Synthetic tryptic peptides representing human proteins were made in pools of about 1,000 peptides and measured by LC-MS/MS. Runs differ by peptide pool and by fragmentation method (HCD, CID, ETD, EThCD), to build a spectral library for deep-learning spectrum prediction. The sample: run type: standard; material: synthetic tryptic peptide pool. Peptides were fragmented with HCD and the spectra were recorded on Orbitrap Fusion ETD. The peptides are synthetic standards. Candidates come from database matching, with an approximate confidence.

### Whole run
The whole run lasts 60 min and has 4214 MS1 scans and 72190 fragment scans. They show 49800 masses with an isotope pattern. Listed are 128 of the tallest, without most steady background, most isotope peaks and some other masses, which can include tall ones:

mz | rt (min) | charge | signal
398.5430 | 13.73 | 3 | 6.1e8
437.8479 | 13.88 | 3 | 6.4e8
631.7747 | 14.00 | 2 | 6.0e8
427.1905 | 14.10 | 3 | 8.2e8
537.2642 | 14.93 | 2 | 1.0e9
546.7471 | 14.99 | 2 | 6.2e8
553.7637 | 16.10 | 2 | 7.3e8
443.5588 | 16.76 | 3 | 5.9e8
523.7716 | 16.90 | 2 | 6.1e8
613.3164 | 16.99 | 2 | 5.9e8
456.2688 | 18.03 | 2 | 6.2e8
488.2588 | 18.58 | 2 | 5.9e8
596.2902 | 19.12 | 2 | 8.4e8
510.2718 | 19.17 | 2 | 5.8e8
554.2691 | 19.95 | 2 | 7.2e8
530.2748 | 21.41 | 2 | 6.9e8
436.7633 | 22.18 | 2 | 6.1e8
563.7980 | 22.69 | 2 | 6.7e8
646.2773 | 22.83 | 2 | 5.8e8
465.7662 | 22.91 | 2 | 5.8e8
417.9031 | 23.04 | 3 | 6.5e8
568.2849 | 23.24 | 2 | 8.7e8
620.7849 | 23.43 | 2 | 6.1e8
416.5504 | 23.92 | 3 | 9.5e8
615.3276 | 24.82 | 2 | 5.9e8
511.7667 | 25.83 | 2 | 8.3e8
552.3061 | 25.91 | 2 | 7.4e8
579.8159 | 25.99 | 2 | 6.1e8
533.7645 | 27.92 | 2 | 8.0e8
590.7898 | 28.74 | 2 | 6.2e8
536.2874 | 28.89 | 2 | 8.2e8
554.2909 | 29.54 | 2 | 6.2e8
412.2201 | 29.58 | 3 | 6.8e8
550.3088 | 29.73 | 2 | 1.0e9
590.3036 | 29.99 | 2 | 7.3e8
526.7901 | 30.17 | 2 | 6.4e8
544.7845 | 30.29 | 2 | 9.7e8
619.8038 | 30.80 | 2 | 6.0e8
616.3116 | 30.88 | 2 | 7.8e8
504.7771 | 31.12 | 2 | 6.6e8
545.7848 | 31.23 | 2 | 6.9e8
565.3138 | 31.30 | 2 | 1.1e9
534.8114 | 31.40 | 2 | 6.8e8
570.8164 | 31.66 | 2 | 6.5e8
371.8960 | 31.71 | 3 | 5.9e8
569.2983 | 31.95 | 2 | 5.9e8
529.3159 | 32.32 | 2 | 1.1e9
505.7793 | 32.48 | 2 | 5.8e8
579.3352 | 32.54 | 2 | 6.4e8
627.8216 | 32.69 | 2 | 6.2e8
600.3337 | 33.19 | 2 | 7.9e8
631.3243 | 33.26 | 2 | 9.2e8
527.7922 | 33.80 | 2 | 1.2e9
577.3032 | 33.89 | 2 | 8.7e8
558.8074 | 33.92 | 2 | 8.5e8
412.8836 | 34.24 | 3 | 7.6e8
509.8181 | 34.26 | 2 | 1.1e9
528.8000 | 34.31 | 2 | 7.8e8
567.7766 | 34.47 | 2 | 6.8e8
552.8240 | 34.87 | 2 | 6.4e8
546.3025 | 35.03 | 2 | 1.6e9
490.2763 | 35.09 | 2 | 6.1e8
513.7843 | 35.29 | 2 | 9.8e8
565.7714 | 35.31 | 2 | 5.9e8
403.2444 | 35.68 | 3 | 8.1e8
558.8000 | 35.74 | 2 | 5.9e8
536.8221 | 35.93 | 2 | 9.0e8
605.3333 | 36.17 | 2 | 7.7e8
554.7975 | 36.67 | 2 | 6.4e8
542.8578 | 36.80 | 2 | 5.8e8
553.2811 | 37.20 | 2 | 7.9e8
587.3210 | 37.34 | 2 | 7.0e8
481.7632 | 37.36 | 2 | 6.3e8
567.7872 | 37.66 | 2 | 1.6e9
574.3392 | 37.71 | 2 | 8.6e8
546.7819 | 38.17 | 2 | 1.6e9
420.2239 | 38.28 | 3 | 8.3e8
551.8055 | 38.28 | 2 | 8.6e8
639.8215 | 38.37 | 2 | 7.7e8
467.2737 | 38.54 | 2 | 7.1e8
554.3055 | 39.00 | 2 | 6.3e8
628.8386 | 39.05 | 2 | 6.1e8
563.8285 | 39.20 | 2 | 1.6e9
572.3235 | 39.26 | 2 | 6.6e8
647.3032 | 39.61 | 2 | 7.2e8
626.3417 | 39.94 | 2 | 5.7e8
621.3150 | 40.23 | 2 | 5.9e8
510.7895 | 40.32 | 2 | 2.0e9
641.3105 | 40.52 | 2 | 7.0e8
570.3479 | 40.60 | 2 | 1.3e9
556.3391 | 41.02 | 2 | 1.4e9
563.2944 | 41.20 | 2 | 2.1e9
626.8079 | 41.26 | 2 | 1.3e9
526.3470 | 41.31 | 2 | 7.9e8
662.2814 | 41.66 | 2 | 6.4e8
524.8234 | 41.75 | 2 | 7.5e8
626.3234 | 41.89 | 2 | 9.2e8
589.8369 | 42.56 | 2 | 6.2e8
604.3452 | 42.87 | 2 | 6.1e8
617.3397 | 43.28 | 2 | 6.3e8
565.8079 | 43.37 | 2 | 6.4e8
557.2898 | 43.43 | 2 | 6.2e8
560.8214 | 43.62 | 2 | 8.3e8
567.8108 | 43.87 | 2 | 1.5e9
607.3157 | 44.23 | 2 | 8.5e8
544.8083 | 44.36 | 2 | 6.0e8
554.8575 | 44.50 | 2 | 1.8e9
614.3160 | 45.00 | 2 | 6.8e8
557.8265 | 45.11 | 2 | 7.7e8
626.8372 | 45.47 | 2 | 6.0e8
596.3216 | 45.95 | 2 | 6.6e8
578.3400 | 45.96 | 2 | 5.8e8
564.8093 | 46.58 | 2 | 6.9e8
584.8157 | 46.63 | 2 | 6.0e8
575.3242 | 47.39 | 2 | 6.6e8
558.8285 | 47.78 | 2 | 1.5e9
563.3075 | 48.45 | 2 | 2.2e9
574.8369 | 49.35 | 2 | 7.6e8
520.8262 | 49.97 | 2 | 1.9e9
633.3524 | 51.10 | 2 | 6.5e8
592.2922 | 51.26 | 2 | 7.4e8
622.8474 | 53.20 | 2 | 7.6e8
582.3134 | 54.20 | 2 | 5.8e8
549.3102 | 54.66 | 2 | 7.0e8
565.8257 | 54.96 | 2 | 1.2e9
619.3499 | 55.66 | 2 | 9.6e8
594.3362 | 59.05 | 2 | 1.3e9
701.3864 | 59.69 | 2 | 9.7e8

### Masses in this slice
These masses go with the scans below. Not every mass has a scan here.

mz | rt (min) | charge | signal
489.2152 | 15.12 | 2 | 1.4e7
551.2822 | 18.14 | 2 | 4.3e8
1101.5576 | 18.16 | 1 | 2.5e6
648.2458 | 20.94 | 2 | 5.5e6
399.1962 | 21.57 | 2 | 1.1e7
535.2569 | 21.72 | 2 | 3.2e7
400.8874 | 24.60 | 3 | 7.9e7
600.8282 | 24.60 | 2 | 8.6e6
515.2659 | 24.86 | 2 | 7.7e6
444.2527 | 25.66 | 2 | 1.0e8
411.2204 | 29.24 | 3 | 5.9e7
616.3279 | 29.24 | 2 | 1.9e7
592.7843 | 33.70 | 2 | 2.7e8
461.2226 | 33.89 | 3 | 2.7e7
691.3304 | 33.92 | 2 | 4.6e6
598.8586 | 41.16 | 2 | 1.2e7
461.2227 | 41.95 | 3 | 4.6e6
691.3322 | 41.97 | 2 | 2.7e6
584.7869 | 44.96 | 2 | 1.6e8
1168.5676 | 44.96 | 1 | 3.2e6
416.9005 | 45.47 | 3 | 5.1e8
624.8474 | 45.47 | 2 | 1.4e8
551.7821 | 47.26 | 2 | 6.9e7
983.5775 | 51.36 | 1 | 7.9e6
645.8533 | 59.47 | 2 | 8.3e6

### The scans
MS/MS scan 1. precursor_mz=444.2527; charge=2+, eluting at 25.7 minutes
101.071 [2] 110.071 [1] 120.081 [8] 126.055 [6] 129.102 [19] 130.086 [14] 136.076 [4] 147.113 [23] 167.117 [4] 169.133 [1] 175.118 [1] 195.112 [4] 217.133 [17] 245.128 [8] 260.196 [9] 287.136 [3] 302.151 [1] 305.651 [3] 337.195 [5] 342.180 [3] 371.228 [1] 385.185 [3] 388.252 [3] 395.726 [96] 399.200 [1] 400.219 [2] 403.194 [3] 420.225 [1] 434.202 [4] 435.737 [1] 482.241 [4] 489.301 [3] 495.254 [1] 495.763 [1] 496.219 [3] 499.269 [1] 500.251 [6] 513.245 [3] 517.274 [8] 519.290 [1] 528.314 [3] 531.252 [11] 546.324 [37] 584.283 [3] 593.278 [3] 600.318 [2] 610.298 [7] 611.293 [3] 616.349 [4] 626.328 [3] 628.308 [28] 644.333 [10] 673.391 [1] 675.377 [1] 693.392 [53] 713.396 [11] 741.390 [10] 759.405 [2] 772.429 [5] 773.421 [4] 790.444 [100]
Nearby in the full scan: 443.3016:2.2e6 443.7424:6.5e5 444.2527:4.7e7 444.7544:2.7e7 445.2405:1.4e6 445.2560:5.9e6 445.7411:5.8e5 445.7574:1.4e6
Putative IDs:
- PPFGTQIK, 99%
Peak annotations:
101.071,immonium Q
120.081,immonium F
129.102,y1-H2O
130.086,y1-NH3
147.113,y1
167.117,a2
195.112,b2
217.133,PF-CO internal
245.128,PF internal
260.196,y2
287.136,GTQ internal
302.151,PFG internal
342.180,b3
371.228,y3-NH3
388.252,y3
395.726,y7++
399.200,b4
400.219,GTQI internal
403.194,PFGT internal
434.202,FGTQ internal
435.737,precursor-NH3++
482.241,b5-H2O
489.301,y4
500.251,b5
528.314,y5-H2O
531.252,PFGTQ internal
546.324,y5
600.318,a6
610.298,b6-H2O
611.293,b6-H2O isotope
628.308,b6
644.333,PFGTQI internal
675.377,y6-H2O
693.392,y6
713.396,a7
741.390,b7
772.429,y7-H2O
773.421,y7-NH3
790.444,y7

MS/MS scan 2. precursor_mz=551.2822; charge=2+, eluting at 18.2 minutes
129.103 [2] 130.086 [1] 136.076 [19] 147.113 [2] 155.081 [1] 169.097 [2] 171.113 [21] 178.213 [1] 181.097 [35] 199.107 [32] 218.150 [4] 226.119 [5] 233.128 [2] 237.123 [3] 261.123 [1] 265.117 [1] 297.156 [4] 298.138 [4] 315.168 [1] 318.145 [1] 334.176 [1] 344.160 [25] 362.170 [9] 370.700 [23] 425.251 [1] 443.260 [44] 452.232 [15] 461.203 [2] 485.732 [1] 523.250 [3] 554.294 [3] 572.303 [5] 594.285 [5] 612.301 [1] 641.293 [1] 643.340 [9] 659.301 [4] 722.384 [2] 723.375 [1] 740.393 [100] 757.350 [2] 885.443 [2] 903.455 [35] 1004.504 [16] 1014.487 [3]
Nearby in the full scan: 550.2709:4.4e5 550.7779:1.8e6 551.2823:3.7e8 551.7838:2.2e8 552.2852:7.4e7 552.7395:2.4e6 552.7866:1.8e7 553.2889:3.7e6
Putative IDs:
- PTYPAEPQAK, 99%
Peak annotations:
129.103,y1-H2O
130.086,y1-NH3
136.076,immonium Y
147.113,y1
169.097,PA internal
171.113,a2
181.097,b2-H2O
199.107,b2
218.150,y2
226.119,PQ internal
233.128,YP-CO internal
237.123,TY-CO internal
261.123,YP internal
265.117,TY internal
297.156,PQA internal
298.138,PAE internal
334.176,a3
344.160,b3-H2O
362.170,b3
370.700,y7++
425.251,y4-H2O
443.260,y4
452.232,y8++
461.203,YPAE internal
523.250,PAEPQ internal
554.294,y5-H2O
572.303,y5
594.285,PAEPQA internal
641.293,b6-H2O
643.340,y6
659.301,b6
722.384,y7-H2O
740.393,y7
885.443,y8-H2O
903.455,y8
1004.504,y9

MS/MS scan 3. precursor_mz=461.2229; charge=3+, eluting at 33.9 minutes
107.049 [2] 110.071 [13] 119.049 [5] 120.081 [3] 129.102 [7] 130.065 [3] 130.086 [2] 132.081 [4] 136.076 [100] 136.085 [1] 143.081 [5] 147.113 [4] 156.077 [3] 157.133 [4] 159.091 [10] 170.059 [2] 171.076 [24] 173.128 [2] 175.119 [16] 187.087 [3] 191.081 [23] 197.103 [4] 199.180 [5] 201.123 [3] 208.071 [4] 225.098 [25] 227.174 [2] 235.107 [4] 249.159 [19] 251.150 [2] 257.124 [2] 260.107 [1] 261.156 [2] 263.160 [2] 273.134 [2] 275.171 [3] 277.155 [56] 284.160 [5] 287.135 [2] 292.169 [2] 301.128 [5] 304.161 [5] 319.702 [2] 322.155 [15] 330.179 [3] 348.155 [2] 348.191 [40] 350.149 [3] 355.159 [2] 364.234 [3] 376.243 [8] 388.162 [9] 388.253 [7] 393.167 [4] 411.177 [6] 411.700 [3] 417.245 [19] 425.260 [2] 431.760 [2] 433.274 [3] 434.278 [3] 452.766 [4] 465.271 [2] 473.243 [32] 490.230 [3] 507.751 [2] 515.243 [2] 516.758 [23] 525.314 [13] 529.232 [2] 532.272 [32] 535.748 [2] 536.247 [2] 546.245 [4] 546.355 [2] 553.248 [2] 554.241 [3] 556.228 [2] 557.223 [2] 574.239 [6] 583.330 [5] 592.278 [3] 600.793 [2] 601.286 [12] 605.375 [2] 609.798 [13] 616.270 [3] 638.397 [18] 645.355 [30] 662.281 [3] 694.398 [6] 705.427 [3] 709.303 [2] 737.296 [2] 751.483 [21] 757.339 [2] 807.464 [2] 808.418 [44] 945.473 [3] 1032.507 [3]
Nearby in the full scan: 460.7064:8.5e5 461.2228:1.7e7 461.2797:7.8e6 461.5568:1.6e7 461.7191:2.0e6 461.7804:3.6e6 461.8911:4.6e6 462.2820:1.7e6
Putative IDs:
- YWSHYIDIER, 99%
Peak annotations:
110.071,immonium H
136.076,immonium Y
159.091,immonium W
175.119,y1
197.103,SH-CO internal
225.098,SH internal
249.159,YI-CO internal
273.134,HY-CO internal
277.155,YI internal
287.135,y2-NH3
301.128,HY internal
304.161,y2
322.155,a2
350.149,b2
388.162,SHY internal
393.167,WSH-H2O internal
411.177,WSH internal
417.245,y3
473.243,y7++
507.751,y8-H2O++
515.243,y4-NH3
516.758,y8++
529.232,HYID internal
532.272,y4
546.245,a4
556.228,b4-H2O
557.223,b4-H2O isotope
574.239,b4
600.793,y9-H2O++
601.286,y9-NH3++
609.798,y9++
645.355,y5
709.303,a5
737.296,b5
808.418,y6
945.473,y7
1032.507,y8

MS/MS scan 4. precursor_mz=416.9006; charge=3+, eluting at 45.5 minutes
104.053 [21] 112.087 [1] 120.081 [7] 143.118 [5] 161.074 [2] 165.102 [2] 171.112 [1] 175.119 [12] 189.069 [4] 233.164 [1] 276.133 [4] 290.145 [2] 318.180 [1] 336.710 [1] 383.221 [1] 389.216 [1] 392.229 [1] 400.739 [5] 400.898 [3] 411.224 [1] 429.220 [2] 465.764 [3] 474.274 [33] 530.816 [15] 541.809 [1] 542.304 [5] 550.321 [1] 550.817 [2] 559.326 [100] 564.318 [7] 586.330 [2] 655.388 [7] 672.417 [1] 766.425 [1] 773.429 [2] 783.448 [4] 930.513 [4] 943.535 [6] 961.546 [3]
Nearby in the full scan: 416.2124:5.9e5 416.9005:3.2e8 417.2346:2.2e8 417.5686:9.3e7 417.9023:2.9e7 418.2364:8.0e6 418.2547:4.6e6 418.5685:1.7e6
Putative IDs:
- MGIFQLLRDR, 99%
Peak annotations:
104.053,immonium M
112.087,immonium R-NH3
120.081,immonium F
143.118,GI-CO internal
161.074,a2
171.112,GI internal
175.119,y1
189.069,b2
276.133,FQ internal
290.145,y2
318.180,GIF internal
336.710,y5++
389.216,IFQ internal
392.229,y6-NH3++
400.739,y6++
411.224,precursor-NH3+++
429.220,y3-NH3
465.764,y7-NH3++
474.274,y7++
530.816,y8++
542.304,y4-NH3
550.321,y9-H2O++
550.817,y9-NH3++
559.326,y4
655.388,y5-NH3
672.417,y5
783.448,y6-NH3
930.513,y7-NH3

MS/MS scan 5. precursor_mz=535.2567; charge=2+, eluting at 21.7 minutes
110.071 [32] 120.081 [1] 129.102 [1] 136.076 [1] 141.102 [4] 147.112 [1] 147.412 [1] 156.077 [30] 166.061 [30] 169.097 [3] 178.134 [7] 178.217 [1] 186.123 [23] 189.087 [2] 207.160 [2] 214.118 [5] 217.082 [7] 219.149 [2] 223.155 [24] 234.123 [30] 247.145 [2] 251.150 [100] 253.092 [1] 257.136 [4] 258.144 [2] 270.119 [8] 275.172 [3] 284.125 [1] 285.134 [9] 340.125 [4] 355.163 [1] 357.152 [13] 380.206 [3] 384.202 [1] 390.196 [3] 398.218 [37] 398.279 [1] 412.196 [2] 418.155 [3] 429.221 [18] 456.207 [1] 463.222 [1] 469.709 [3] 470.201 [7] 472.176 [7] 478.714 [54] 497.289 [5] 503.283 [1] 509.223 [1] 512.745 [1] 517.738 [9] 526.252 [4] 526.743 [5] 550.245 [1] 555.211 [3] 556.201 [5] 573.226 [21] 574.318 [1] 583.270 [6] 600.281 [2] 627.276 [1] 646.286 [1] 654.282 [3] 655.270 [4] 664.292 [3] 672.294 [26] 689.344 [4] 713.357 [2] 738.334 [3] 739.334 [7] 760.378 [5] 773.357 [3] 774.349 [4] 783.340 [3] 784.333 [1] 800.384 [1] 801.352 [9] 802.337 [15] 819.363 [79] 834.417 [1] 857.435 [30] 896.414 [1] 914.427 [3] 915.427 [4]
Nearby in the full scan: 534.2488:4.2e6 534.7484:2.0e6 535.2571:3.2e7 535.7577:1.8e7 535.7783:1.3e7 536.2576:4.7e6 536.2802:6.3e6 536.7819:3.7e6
Putative IDs:
- LHFVTDSNH, 99%
Peak annotations:
110.071,immonium H
120.081,immonium F
156.077,y1
189.087,TD-CO internal
217.082,TD internal
219.149,FV-CO internal
223.155,a2
247.145,FV internal
251.150,b2
253.092,y2-NH3
257.136,HF-CO internal
270.119,y2
285.134,HF internal
340.125,y3-NH3
357.152,y3
380.206,b3-H2O
384.202,HFV internal
398.218,b3
418.155,TDSN internal
463.222,FVTD internal
469.709,y8-H2O++
470.201,y8-NH3++
472.176,y4
478.714,y8++
497.289,b4
526.252,precursor-H2O++
526.743,precursor-NH3++
555.211,y5-H2O
556.201,y5-NH3
573.226,y5
654.282,y6-H2O
655.270,y6-NH3
672.294,y6
713.357,b6
801.352,y7-H2O
802.337,y7-NH3
819.363,y7
914.427,b8

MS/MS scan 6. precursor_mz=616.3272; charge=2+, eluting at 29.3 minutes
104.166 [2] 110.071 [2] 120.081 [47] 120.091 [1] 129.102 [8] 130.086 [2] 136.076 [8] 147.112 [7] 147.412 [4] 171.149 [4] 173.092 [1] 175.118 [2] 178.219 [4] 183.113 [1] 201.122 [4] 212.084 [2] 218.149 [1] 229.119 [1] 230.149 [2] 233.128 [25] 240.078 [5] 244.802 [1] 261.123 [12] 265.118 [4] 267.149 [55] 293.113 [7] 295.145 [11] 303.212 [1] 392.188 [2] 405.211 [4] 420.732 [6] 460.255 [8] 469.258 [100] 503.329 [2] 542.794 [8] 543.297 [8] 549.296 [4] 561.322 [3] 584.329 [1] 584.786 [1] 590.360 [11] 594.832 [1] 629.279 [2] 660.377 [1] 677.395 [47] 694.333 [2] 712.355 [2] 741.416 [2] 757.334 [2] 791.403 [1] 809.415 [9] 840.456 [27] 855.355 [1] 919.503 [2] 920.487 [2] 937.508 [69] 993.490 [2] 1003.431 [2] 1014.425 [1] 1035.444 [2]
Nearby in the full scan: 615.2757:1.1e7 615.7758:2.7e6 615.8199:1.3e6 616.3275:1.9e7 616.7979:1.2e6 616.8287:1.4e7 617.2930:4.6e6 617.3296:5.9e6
Putative IDs:
- FFPYSSSLRK, 99%
Peak annotations:
120.081,immonium F
129.102,y1-H2O
130.086,y1-NH3
136.076,immonium Y
147.112,y1
183.113,SL-H2O internal
201.122,SL internal
233.128,PY-CO internal
261.123,PY internal
267.149,a2
295.145,b2
303.212,y2
420.732,y7++
460.255,y8-H2O++
469.258,y8++
503.329,y4
542.794,y9++
543.297,y9++ isotope
590.360,y5
677.395,y6
840.456,y7
919.503,y8-H2O
920.487,y8-NH3
937.508,y8

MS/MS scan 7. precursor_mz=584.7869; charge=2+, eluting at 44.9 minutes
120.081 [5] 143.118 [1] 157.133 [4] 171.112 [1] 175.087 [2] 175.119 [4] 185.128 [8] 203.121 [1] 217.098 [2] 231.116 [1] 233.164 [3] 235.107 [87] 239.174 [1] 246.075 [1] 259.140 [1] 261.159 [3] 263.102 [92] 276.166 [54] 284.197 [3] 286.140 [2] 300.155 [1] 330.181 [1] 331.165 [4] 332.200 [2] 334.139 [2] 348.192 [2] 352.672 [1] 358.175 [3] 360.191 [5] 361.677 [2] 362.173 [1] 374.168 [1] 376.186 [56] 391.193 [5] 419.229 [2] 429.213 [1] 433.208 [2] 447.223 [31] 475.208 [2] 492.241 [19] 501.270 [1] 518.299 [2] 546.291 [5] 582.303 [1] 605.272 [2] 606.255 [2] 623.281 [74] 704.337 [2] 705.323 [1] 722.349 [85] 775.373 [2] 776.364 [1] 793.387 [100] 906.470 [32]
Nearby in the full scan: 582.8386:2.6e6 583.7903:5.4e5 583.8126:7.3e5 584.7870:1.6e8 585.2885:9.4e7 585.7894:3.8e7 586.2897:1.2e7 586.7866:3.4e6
Putative IDs:
- DFLAVMTDTR, 99%
Peak annotations:
120.081,immonium F
143.118,AV-CO internal
157.133,LA-CO internal
171.112,AV internal
175.119,y1
185.128,LA internal
203.121,VM-CO internal
231.116,VM internal
233.164,FL-CO internal
235.107,a2
259.140,y2-NH3
261.159,FL internal
263.102,b2
276.166,y2
284.197,LAV internal
332.200,FLA internal
348.192,a3
352.672,y6-H2O++
358.175,b3-H2O
361.677,y6++
362.173,y6++ isotope
374.168,y3-NH3
376.186,b3
391.193,y3
419.229,a4
429.213,b4-H2O
447.223,b4
492.241,y4
518.299,a5
546.291,b5
605.272,y5-H2O
606.255,y5-NH3
623.281,y5
704.337,y6-H2O
705.323,y6-NH3
722.349,y6
775.373,y7-H2O
776.364,y7-NH3
793.387,y7
906.470,y8

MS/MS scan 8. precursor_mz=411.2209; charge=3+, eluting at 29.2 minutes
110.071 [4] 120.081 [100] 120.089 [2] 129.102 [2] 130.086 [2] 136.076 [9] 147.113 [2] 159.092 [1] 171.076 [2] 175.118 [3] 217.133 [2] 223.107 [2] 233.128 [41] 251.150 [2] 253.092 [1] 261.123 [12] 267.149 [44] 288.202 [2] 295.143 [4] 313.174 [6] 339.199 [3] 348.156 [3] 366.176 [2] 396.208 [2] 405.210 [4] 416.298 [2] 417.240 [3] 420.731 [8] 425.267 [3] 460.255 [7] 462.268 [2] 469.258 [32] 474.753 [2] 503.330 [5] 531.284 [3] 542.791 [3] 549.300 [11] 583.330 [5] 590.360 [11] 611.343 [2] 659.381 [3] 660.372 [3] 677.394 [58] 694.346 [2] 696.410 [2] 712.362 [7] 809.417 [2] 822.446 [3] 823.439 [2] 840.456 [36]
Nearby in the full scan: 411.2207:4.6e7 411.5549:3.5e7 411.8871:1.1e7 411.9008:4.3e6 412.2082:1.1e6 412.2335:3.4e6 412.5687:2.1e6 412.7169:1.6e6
The same neutral mass as scan 6, at another charge and at about the same time. Recurring here: that scan's y1, y4, y5, y6, y7, y7++, y8++ and y9++.
Putative IDs:
- FFPYSSSLRK, 99%
Peak annotations:
120.081,immonium F
129.102,y1-H2O
130.086,y1-NH3
136.076,immonium Y
147.113,y1
233.128,PY-CO internal
261.123,PY internal
267.149,a2
295.143,b2
313.174,y8+++
339.199,y6++
348.156,PYS internal
416.298,y3
420.731,y7++
460.255,y8-H2O++
469.258,y8++
503.330,y4
542.791,y9++
590.360,y5
659.381,y6-H2O
660.372,y6-NH3
677.394,y6
822.446,y7-H2O
823.439,y7-H2O isotope
840.456,y7

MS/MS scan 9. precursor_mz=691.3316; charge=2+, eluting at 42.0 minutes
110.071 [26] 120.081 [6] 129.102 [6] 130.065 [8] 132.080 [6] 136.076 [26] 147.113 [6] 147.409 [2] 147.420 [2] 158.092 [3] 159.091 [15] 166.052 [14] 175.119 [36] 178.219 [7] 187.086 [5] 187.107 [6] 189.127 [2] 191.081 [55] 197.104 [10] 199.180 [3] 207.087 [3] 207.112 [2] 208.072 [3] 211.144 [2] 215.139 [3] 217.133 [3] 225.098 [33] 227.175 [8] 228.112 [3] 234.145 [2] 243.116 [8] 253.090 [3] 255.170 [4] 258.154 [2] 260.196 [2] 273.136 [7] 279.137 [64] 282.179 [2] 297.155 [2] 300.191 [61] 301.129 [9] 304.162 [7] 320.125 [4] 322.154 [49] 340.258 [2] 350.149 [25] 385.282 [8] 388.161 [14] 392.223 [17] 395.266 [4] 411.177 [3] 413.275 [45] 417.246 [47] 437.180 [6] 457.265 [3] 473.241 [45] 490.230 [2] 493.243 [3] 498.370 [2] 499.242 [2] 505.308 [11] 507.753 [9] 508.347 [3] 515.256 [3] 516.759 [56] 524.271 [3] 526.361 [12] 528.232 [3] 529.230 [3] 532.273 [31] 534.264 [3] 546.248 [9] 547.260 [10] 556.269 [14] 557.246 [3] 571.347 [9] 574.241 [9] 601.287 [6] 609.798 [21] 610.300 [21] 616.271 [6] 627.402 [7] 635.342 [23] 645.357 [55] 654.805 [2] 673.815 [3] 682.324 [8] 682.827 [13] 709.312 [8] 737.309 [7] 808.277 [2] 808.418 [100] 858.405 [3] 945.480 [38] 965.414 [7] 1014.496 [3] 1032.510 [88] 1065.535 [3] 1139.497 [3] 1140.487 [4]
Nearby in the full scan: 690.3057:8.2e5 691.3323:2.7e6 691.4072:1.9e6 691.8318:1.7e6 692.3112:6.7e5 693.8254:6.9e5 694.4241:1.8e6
Same neutral mass as scan 3, in a different charge state, but 8 min later. The peaks in common include scan 3's y4, y5, y6, y7, y7++, y8, y8++ and y9++.
Putative IDs:
- YWSHYIDIER, 99%
Peak annotations:
110.071,immonium H
136.076,immonium Y
158.092,y1-NH3
159.091,immonium W
175.119,y1
197.104,SH-CO internal
207.087,SH-H2O internal
225.098,SH internal
273.136,HY-CO internal
301.129,HY internal
304.162,y2
322.154,a2
350.149,b2
388.161,SHY internal
411.177,WSH internal
417.246,y3
437.180,b3
473.241,y7++
507.753,y8-H2O++
516.759,y8++
532.273,y4
546.248,a4
574.241,b4
601.287,y9-NH3++
609.798,y9++
610.300,y9++ isotope
645.357,y5
682.324,precursor-H2O++
682.827,precursor-H2O++ isotope
709.312,a5
737.309,b5
808.418,y6
945.480,y7
965.414,b7
1014.496,y8-H2O
1032.510,y8

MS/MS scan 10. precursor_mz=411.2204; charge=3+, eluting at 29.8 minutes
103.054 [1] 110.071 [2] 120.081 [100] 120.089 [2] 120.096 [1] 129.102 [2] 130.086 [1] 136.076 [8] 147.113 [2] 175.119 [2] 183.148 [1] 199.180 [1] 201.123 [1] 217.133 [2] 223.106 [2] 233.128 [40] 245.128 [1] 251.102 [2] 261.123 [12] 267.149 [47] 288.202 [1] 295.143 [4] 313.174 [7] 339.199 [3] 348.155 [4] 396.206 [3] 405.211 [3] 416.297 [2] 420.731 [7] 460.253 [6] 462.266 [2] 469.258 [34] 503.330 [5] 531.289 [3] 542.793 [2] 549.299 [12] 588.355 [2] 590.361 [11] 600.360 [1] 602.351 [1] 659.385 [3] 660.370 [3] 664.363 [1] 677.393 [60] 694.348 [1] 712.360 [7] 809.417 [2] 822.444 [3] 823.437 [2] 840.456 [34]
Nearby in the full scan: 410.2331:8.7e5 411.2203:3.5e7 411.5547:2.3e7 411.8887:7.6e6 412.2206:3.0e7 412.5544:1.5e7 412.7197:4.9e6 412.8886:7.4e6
Same neutral mass as scan 6, in a different charge state. Recurring here: scan 6's y1, y4, y5, y6, y7, y7++, y8++ and y9++.
Putative IDs:
- FFPYSSSLRK, 99%
Peak annotations:
120.081,immonium F
129.102,y1-H2O
130.086,y1-NH3
136.076,immonium Y
147.113,y1
201.123,SL internal
217.133,FP-CO internal
223.106,YS-CO internal
233.128,PY-CO internal
245.128,FP internal
251.102,YS internal
261.123,PY internal
267.149,a2
295.143,b2
313.174,y8+++
339.199,y6++
348.155,PYS internal
416.297,y3
420.731,y7++
460.253,y8-H2O++
469.258,y8++
503.330,y4
542.793,y9++
590.361,y5
659.385,y6-H2O
660.370,y6-NH3
677.393,y6
822.444,y7-H2O
823.437,y7-NH3
840.456,y7

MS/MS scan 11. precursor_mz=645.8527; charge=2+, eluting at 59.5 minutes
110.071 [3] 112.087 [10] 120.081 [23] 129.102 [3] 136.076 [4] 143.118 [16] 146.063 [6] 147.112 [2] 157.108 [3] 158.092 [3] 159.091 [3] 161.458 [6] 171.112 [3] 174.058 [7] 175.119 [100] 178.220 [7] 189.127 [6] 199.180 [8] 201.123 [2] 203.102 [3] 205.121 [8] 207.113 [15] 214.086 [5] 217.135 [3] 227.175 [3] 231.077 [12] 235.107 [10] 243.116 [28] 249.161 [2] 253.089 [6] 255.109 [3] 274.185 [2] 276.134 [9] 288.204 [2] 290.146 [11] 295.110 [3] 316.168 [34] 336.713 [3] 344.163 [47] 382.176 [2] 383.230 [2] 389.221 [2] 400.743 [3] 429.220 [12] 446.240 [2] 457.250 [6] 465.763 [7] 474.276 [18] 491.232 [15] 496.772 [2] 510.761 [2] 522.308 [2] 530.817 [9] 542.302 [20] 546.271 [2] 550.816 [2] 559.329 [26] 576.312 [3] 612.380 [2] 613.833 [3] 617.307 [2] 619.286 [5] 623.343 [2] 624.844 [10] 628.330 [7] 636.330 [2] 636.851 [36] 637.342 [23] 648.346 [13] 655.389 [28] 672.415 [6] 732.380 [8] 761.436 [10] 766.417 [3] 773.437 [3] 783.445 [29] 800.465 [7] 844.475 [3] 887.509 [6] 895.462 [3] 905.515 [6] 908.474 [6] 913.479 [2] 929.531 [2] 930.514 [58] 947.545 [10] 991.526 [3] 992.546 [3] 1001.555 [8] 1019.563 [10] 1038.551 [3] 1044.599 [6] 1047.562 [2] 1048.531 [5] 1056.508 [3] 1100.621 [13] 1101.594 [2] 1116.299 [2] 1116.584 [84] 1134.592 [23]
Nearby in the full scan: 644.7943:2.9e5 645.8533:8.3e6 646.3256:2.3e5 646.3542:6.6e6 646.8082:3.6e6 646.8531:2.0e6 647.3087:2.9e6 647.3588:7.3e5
Relative to scan 4, the neutral mass is about 42.01 Da heavier. Recurring here: scan 4's y1, y2, y4, y5, y5++, y6++, y7++ and y8++. Moved by the same mass: that scan's b2 to 231.077.
Putative IDs:
- (ac)-MGIFQLLRDR, 99%
Peak annotations:
112.087,immonium R-NH3
120.081,immonium F
143.118,GI-CO internal
146.063,a1
157.108,y1-H2O
158.092,y1-NH3
171.112,GI internal
174.058,b1
175.119,y1
199.180,LL-CO internal
227.175,LL internal
231.077,b2
276.134,FQ internal
290.146,y2
316.168,a3
336.713,y5++
344.163,b3
389.221,IFQ internal
400.743,y6++
429.220,y3-NH3
446.240,y3
465.763,y7-NH3++
474.276,y7++
491.232,b4
522.308,y8-NH3++
530.817,y8++
542.302,y4-NH3
550.816,y9-NH3++
559.329,y4
619.286,b5
636.851,precursor-H2O++
637.342,precursor-NH3++
655.389,y5-NH3
672.415,y5
732.380,b6
783.445,y6-NH3
800.465,y6
929.531,y7-H2O
930.514,y7-NH3
947.545,y7
1001.555,b8
1100.621,y9-NH3
1116.584,b9

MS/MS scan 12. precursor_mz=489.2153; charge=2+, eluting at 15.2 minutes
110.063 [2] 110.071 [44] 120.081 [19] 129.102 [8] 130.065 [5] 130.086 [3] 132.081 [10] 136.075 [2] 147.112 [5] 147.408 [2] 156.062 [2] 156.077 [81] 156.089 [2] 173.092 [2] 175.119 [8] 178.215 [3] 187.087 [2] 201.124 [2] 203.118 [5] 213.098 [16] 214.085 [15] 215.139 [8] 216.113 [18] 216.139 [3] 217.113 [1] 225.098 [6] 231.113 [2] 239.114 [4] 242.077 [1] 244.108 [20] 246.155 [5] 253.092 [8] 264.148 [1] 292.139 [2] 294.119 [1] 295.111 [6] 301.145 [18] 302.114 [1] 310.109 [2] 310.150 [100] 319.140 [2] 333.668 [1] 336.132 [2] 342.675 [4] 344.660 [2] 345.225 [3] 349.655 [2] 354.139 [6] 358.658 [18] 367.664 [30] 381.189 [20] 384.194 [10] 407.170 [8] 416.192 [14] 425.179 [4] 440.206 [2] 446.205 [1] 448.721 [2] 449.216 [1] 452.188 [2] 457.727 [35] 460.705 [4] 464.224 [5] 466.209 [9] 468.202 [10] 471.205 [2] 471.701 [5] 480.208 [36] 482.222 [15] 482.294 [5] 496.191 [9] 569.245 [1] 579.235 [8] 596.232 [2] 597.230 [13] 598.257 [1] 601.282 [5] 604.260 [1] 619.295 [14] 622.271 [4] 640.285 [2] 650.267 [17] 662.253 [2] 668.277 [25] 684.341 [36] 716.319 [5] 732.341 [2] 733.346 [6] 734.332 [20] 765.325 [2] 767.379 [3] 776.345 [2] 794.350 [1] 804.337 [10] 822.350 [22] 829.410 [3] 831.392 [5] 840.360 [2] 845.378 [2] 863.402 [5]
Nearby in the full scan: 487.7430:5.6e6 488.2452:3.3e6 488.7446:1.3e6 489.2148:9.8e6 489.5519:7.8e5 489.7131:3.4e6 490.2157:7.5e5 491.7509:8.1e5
Putative IDs:
- GWDHTAPGH, 99%
Peak annotations:
110.071,immonium H
156.077,y1
173.092,TA internal
213.098,y2
216.113,a2
217.113,a2 isotope
225.098,DH-CO internal
239.114,HT internal
244.108,b2
253.092,DH internal
292.139,y3-H2O
301.145,y6-H2O++
302.114,WD internal
310.150,y3
336.132,DHT-H2O internal
354.139,DHT internal
358.658,y7-H2O++
367.664,y7++
381.189,y4
425.179,DHTA internal
460.705,y8++
464.224,y5-H2O
468.202,a4
480.208,precursor-H2O++
496.191,b4
579.235,b5-H2O
601.282,y6-H2O
619.295,y6
640.285,a6
650.267,b6-H2O
668.277,b6
765.325,b7
794.350,a8
804.337,b8-H2O
822.350,b8

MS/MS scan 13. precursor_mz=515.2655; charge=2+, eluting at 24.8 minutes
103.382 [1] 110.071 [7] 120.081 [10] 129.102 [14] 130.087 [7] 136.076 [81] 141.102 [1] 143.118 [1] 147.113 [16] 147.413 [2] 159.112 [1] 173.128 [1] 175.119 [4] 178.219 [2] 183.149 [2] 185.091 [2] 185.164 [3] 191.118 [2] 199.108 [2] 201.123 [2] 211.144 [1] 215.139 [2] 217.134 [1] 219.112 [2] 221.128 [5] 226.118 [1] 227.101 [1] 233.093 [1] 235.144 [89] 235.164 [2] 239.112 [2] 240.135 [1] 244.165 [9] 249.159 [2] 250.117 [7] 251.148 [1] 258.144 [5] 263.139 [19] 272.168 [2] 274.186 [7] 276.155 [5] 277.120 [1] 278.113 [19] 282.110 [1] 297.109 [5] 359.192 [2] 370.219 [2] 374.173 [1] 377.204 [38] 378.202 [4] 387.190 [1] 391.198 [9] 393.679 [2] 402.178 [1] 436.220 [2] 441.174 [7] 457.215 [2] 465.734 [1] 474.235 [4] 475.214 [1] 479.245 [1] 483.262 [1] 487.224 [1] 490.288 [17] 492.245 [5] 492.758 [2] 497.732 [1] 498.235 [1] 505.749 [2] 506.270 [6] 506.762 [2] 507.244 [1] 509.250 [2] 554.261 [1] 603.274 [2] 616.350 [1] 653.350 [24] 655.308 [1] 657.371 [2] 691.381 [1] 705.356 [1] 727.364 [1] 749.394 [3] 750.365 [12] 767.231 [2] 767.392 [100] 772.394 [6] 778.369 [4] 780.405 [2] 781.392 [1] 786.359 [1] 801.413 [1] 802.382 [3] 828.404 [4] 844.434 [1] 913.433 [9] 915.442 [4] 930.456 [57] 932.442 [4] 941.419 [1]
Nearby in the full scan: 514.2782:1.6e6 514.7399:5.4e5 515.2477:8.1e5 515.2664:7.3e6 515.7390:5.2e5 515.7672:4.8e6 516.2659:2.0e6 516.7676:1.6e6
Putative IDs:
- VYNYITEK, 99%
Peak annotations:
129.102,y1-H2O
130.087,y1-NH3
136.076,immonium Y
147.113,y1
215.139,IT internal
235.144,a2
250.117,YN-CO internal
258.144,y2-H2O
263.139,b2
276.155,y2
278.113,YN internal
359.192,y3-H2O
377.204,y3
378.202,YIT internal
391.198,NYI internal
441.174,YNY internal
457.215,y7-NH3++
465.734,y7++
490.288,y4
492.245,NYIT internal
507.244,YITE internal
554.261,YNYI internal
750.365,y6-NH3
767.392,y6
913.433,y7-NH3
930.456,y7

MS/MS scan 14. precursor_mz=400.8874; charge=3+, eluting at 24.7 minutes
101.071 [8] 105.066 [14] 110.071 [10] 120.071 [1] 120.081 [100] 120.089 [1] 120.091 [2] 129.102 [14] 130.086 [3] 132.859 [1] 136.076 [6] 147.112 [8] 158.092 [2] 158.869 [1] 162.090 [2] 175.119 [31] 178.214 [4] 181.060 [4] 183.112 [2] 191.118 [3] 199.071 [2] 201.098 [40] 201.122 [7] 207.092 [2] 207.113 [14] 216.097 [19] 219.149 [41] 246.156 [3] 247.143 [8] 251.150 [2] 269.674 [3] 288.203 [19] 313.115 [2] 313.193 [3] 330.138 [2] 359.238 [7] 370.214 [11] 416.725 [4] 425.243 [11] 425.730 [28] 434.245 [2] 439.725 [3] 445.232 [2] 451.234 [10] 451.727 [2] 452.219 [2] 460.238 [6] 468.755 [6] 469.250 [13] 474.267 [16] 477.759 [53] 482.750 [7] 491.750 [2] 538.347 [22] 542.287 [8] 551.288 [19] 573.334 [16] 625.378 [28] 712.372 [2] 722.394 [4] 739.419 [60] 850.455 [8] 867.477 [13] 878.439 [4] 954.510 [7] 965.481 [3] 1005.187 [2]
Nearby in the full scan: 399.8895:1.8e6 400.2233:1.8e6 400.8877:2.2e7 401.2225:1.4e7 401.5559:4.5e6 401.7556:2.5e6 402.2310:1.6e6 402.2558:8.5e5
Putative IDs:
- VFSQNSHLIR, 99%
Peak annotations:
101.071,immonium Q
110.071,immonium H
120.081,immonium F
158.092,y1-NH3
175.119,y1
216.097,SQ internal
219.149,a2
247.143,b2
251.150,HL internal
269.674,y4++
288.203,y2
313.193,y5++
330.138,SQN internal
370.214,y6++
425.730,y7-NH3++
434.245,y7++
452.219,NSHL internal
468.755,y8-H2O++
469.250,y8-NH3++
477.759,y8++
538.347,y4
542.287,y9-H2O++
551.288,y9++
625.378,y5
722.394,y6-NH3
739.419,y6
850.455,y7-NH3
867.477,y7
954.510,y8

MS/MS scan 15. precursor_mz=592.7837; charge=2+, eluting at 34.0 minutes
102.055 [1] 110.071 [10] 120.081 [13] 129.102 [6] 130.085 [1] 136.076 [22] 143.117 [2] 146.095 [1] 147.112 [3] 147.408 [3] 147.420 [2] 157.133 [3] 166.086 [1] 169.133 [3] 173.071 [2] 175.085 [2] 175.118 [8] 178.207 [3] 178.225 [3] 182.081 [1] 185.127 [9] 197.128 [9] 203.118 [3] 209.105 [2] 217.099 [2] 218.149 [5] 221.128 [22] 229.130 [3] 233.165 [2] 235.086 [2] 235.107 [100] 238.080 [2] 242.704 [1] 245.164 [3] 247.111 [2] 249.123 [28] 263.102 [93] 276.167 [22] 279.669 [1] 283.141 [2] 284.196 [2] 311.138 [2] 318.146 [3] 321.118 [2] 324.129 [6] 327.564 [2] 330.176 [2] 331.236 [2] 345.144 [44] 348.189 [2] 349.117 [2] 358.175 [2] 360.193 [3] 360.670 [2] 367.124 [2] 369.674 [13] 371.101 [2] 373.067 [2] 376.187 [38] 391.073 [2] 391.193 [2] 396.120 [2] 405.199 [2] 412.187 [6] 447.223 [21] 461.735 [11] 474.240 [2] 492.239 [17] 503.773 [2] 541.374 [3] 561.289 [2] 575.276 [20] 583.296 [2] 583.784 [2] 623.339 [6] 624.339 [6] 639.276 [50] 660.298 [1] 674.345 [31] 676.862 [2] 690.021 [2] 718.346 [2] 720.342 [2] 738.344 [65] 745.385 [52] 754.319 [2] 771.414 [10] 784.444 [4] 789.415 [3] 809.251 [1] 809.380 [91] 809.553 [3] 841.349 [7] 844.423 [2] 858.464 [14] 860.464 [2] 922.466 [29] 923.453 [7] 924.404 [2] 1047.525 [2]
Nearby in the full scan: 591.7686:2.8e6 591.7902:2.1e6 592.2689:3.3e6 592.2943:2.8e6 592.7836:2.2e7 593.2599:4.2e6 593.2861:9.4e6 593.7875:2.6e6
Compared with scan 7, this peptide measures about 15.99 Da heavier. Recurring here: that scan's b2, b3, b4, y1, y2, y3 and y4. Shifted by that mass, divided by the ion's charge: that scan's y5 to 639.276, y6 to 738.344, y6++ to 369.674, y7 to 809.380, y8 to 922.466.
Putative IDs:
- DFLAVM(ox)TDTR, 99%
Peak annotations:
120.081,immonium F
157.133,LA-CO internal
175.118,y1
185.127,LA internal
235.107,a2
247.111,VM(ox) internal
263.102,b2
276.167,y2
284.196,LAV internal
311.138,y5-H2O++
318.146,AVM(ox) internal
348.189,a3
358.175,b3-H2O
360.670,y6-H2O++
369.674,y6++
376.187,b3
391.193,y3
405.199,y7++
447.223,b4
461.735,y8++
492.239,y4
575.276,y5-CH4SO
583.784,precursor-H2O++
639.276,y5
674.345,y6-CH4SO
738.344,y6
745.385,y7-CH4SO
809.380,y7
858.464,y8-CH4SO
922.466,y8
923.453,y8 isotope

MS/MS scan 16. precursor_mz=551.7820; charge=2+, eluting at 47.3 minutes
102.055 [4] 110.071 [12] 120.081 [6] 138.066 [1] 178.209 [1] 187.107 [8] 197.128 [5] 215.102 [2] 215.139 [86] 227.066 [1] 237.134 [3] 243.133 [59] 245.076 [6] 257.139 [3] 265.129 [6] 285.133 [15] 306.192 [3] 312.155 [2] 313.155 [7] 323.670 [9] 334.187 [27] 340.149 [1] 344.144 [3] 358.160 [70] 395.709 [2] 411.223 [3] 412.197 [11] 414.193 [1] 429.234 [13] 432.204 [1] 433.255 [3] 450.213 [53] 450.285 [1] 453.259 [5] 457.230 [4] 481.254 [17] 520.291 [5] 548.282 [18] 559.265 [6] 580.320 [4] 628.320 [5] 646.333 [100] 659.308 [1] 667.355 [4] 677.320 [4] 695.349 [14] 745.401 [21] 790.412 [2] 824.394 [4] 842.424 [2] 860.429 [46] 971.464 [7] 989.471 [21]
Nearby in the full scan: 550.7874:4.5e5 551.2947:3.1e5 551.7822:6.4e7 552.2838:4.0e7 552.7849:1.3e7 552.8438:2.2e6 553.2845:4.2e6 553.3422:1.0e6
Putative IDs:
- LEDVPVHFF, 99%
Peak annotations:
102.055,immonium E
110.071,immonium H
120.081,immonium F
187.107,DV-CO internal
197.128,VP internal
215.102,DV internal
215.139,a2
227.066,ED-H2O internal
237.134,VH internal
243.133,b2
245.076,ED internal
257.139,HF-CO internal
285.133,HF internal
312.155,DVP internal
313.155,y2
323.670,y5++
334.187,PVH internal
340.149,b3-H2O
344.144,EDV internal
358.160,b3
395.709,b7++
411.223,DVPV internal
429.234,a4
432.204,y3-H2O
433.255,VPVH internal
450.213,y3
457.230,b4
481.254,PVHF internal
646.333,y5
745.401,y6
790.412,b7
842.424,y7-H2O
860.429,y7
971.464,y8-H2O
989.471,y8

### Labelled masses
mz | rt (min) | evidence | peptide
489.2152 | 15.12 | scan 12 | GWDHTAPGH
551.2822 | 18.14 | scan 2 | PTYPAEPQAK
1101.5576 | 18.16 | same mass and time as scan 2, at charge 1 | PTYPAEPQAK
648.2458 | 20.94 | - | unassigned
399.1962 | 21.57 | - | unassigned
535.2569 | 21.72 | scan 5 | LHFVTDSNH
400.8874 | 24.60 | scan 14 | VFSQNSHLIR
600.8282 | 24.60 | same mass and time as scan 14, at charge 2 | VFSQNSHLIR
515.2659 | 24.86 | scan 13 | VYNYITEK
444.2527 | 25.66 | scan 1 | PPFGTQIK
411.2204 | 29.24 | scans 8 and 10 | FFPYSSSLRK
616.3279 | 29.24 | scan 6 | FFPYSSSLRK
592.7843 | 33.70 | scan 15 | DFLAVM(ox)TDTR
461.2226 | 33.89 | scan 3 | YWSHYIDIER
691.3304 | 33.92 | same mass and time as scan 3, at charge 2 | YWSHYIDIER
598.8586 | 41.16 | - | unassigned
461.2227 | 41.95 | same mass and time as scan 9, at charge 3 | YWSHYIDIER
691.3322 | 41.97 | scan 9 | YWSHYIDIER
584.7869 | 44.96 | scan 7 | DFLAVMTDTR
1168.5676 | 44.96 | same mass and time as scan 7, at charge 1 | DFLAVMTDTR
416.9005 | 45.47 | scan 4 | MGIFQLLRDR
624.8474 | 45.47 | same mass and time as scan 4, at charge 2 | MGIFQLLRDR
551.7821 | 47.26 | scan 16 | LEDVPVHFF
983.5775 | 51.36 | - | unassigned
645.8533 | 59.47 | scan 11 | (ac)-MGIFQLLRDR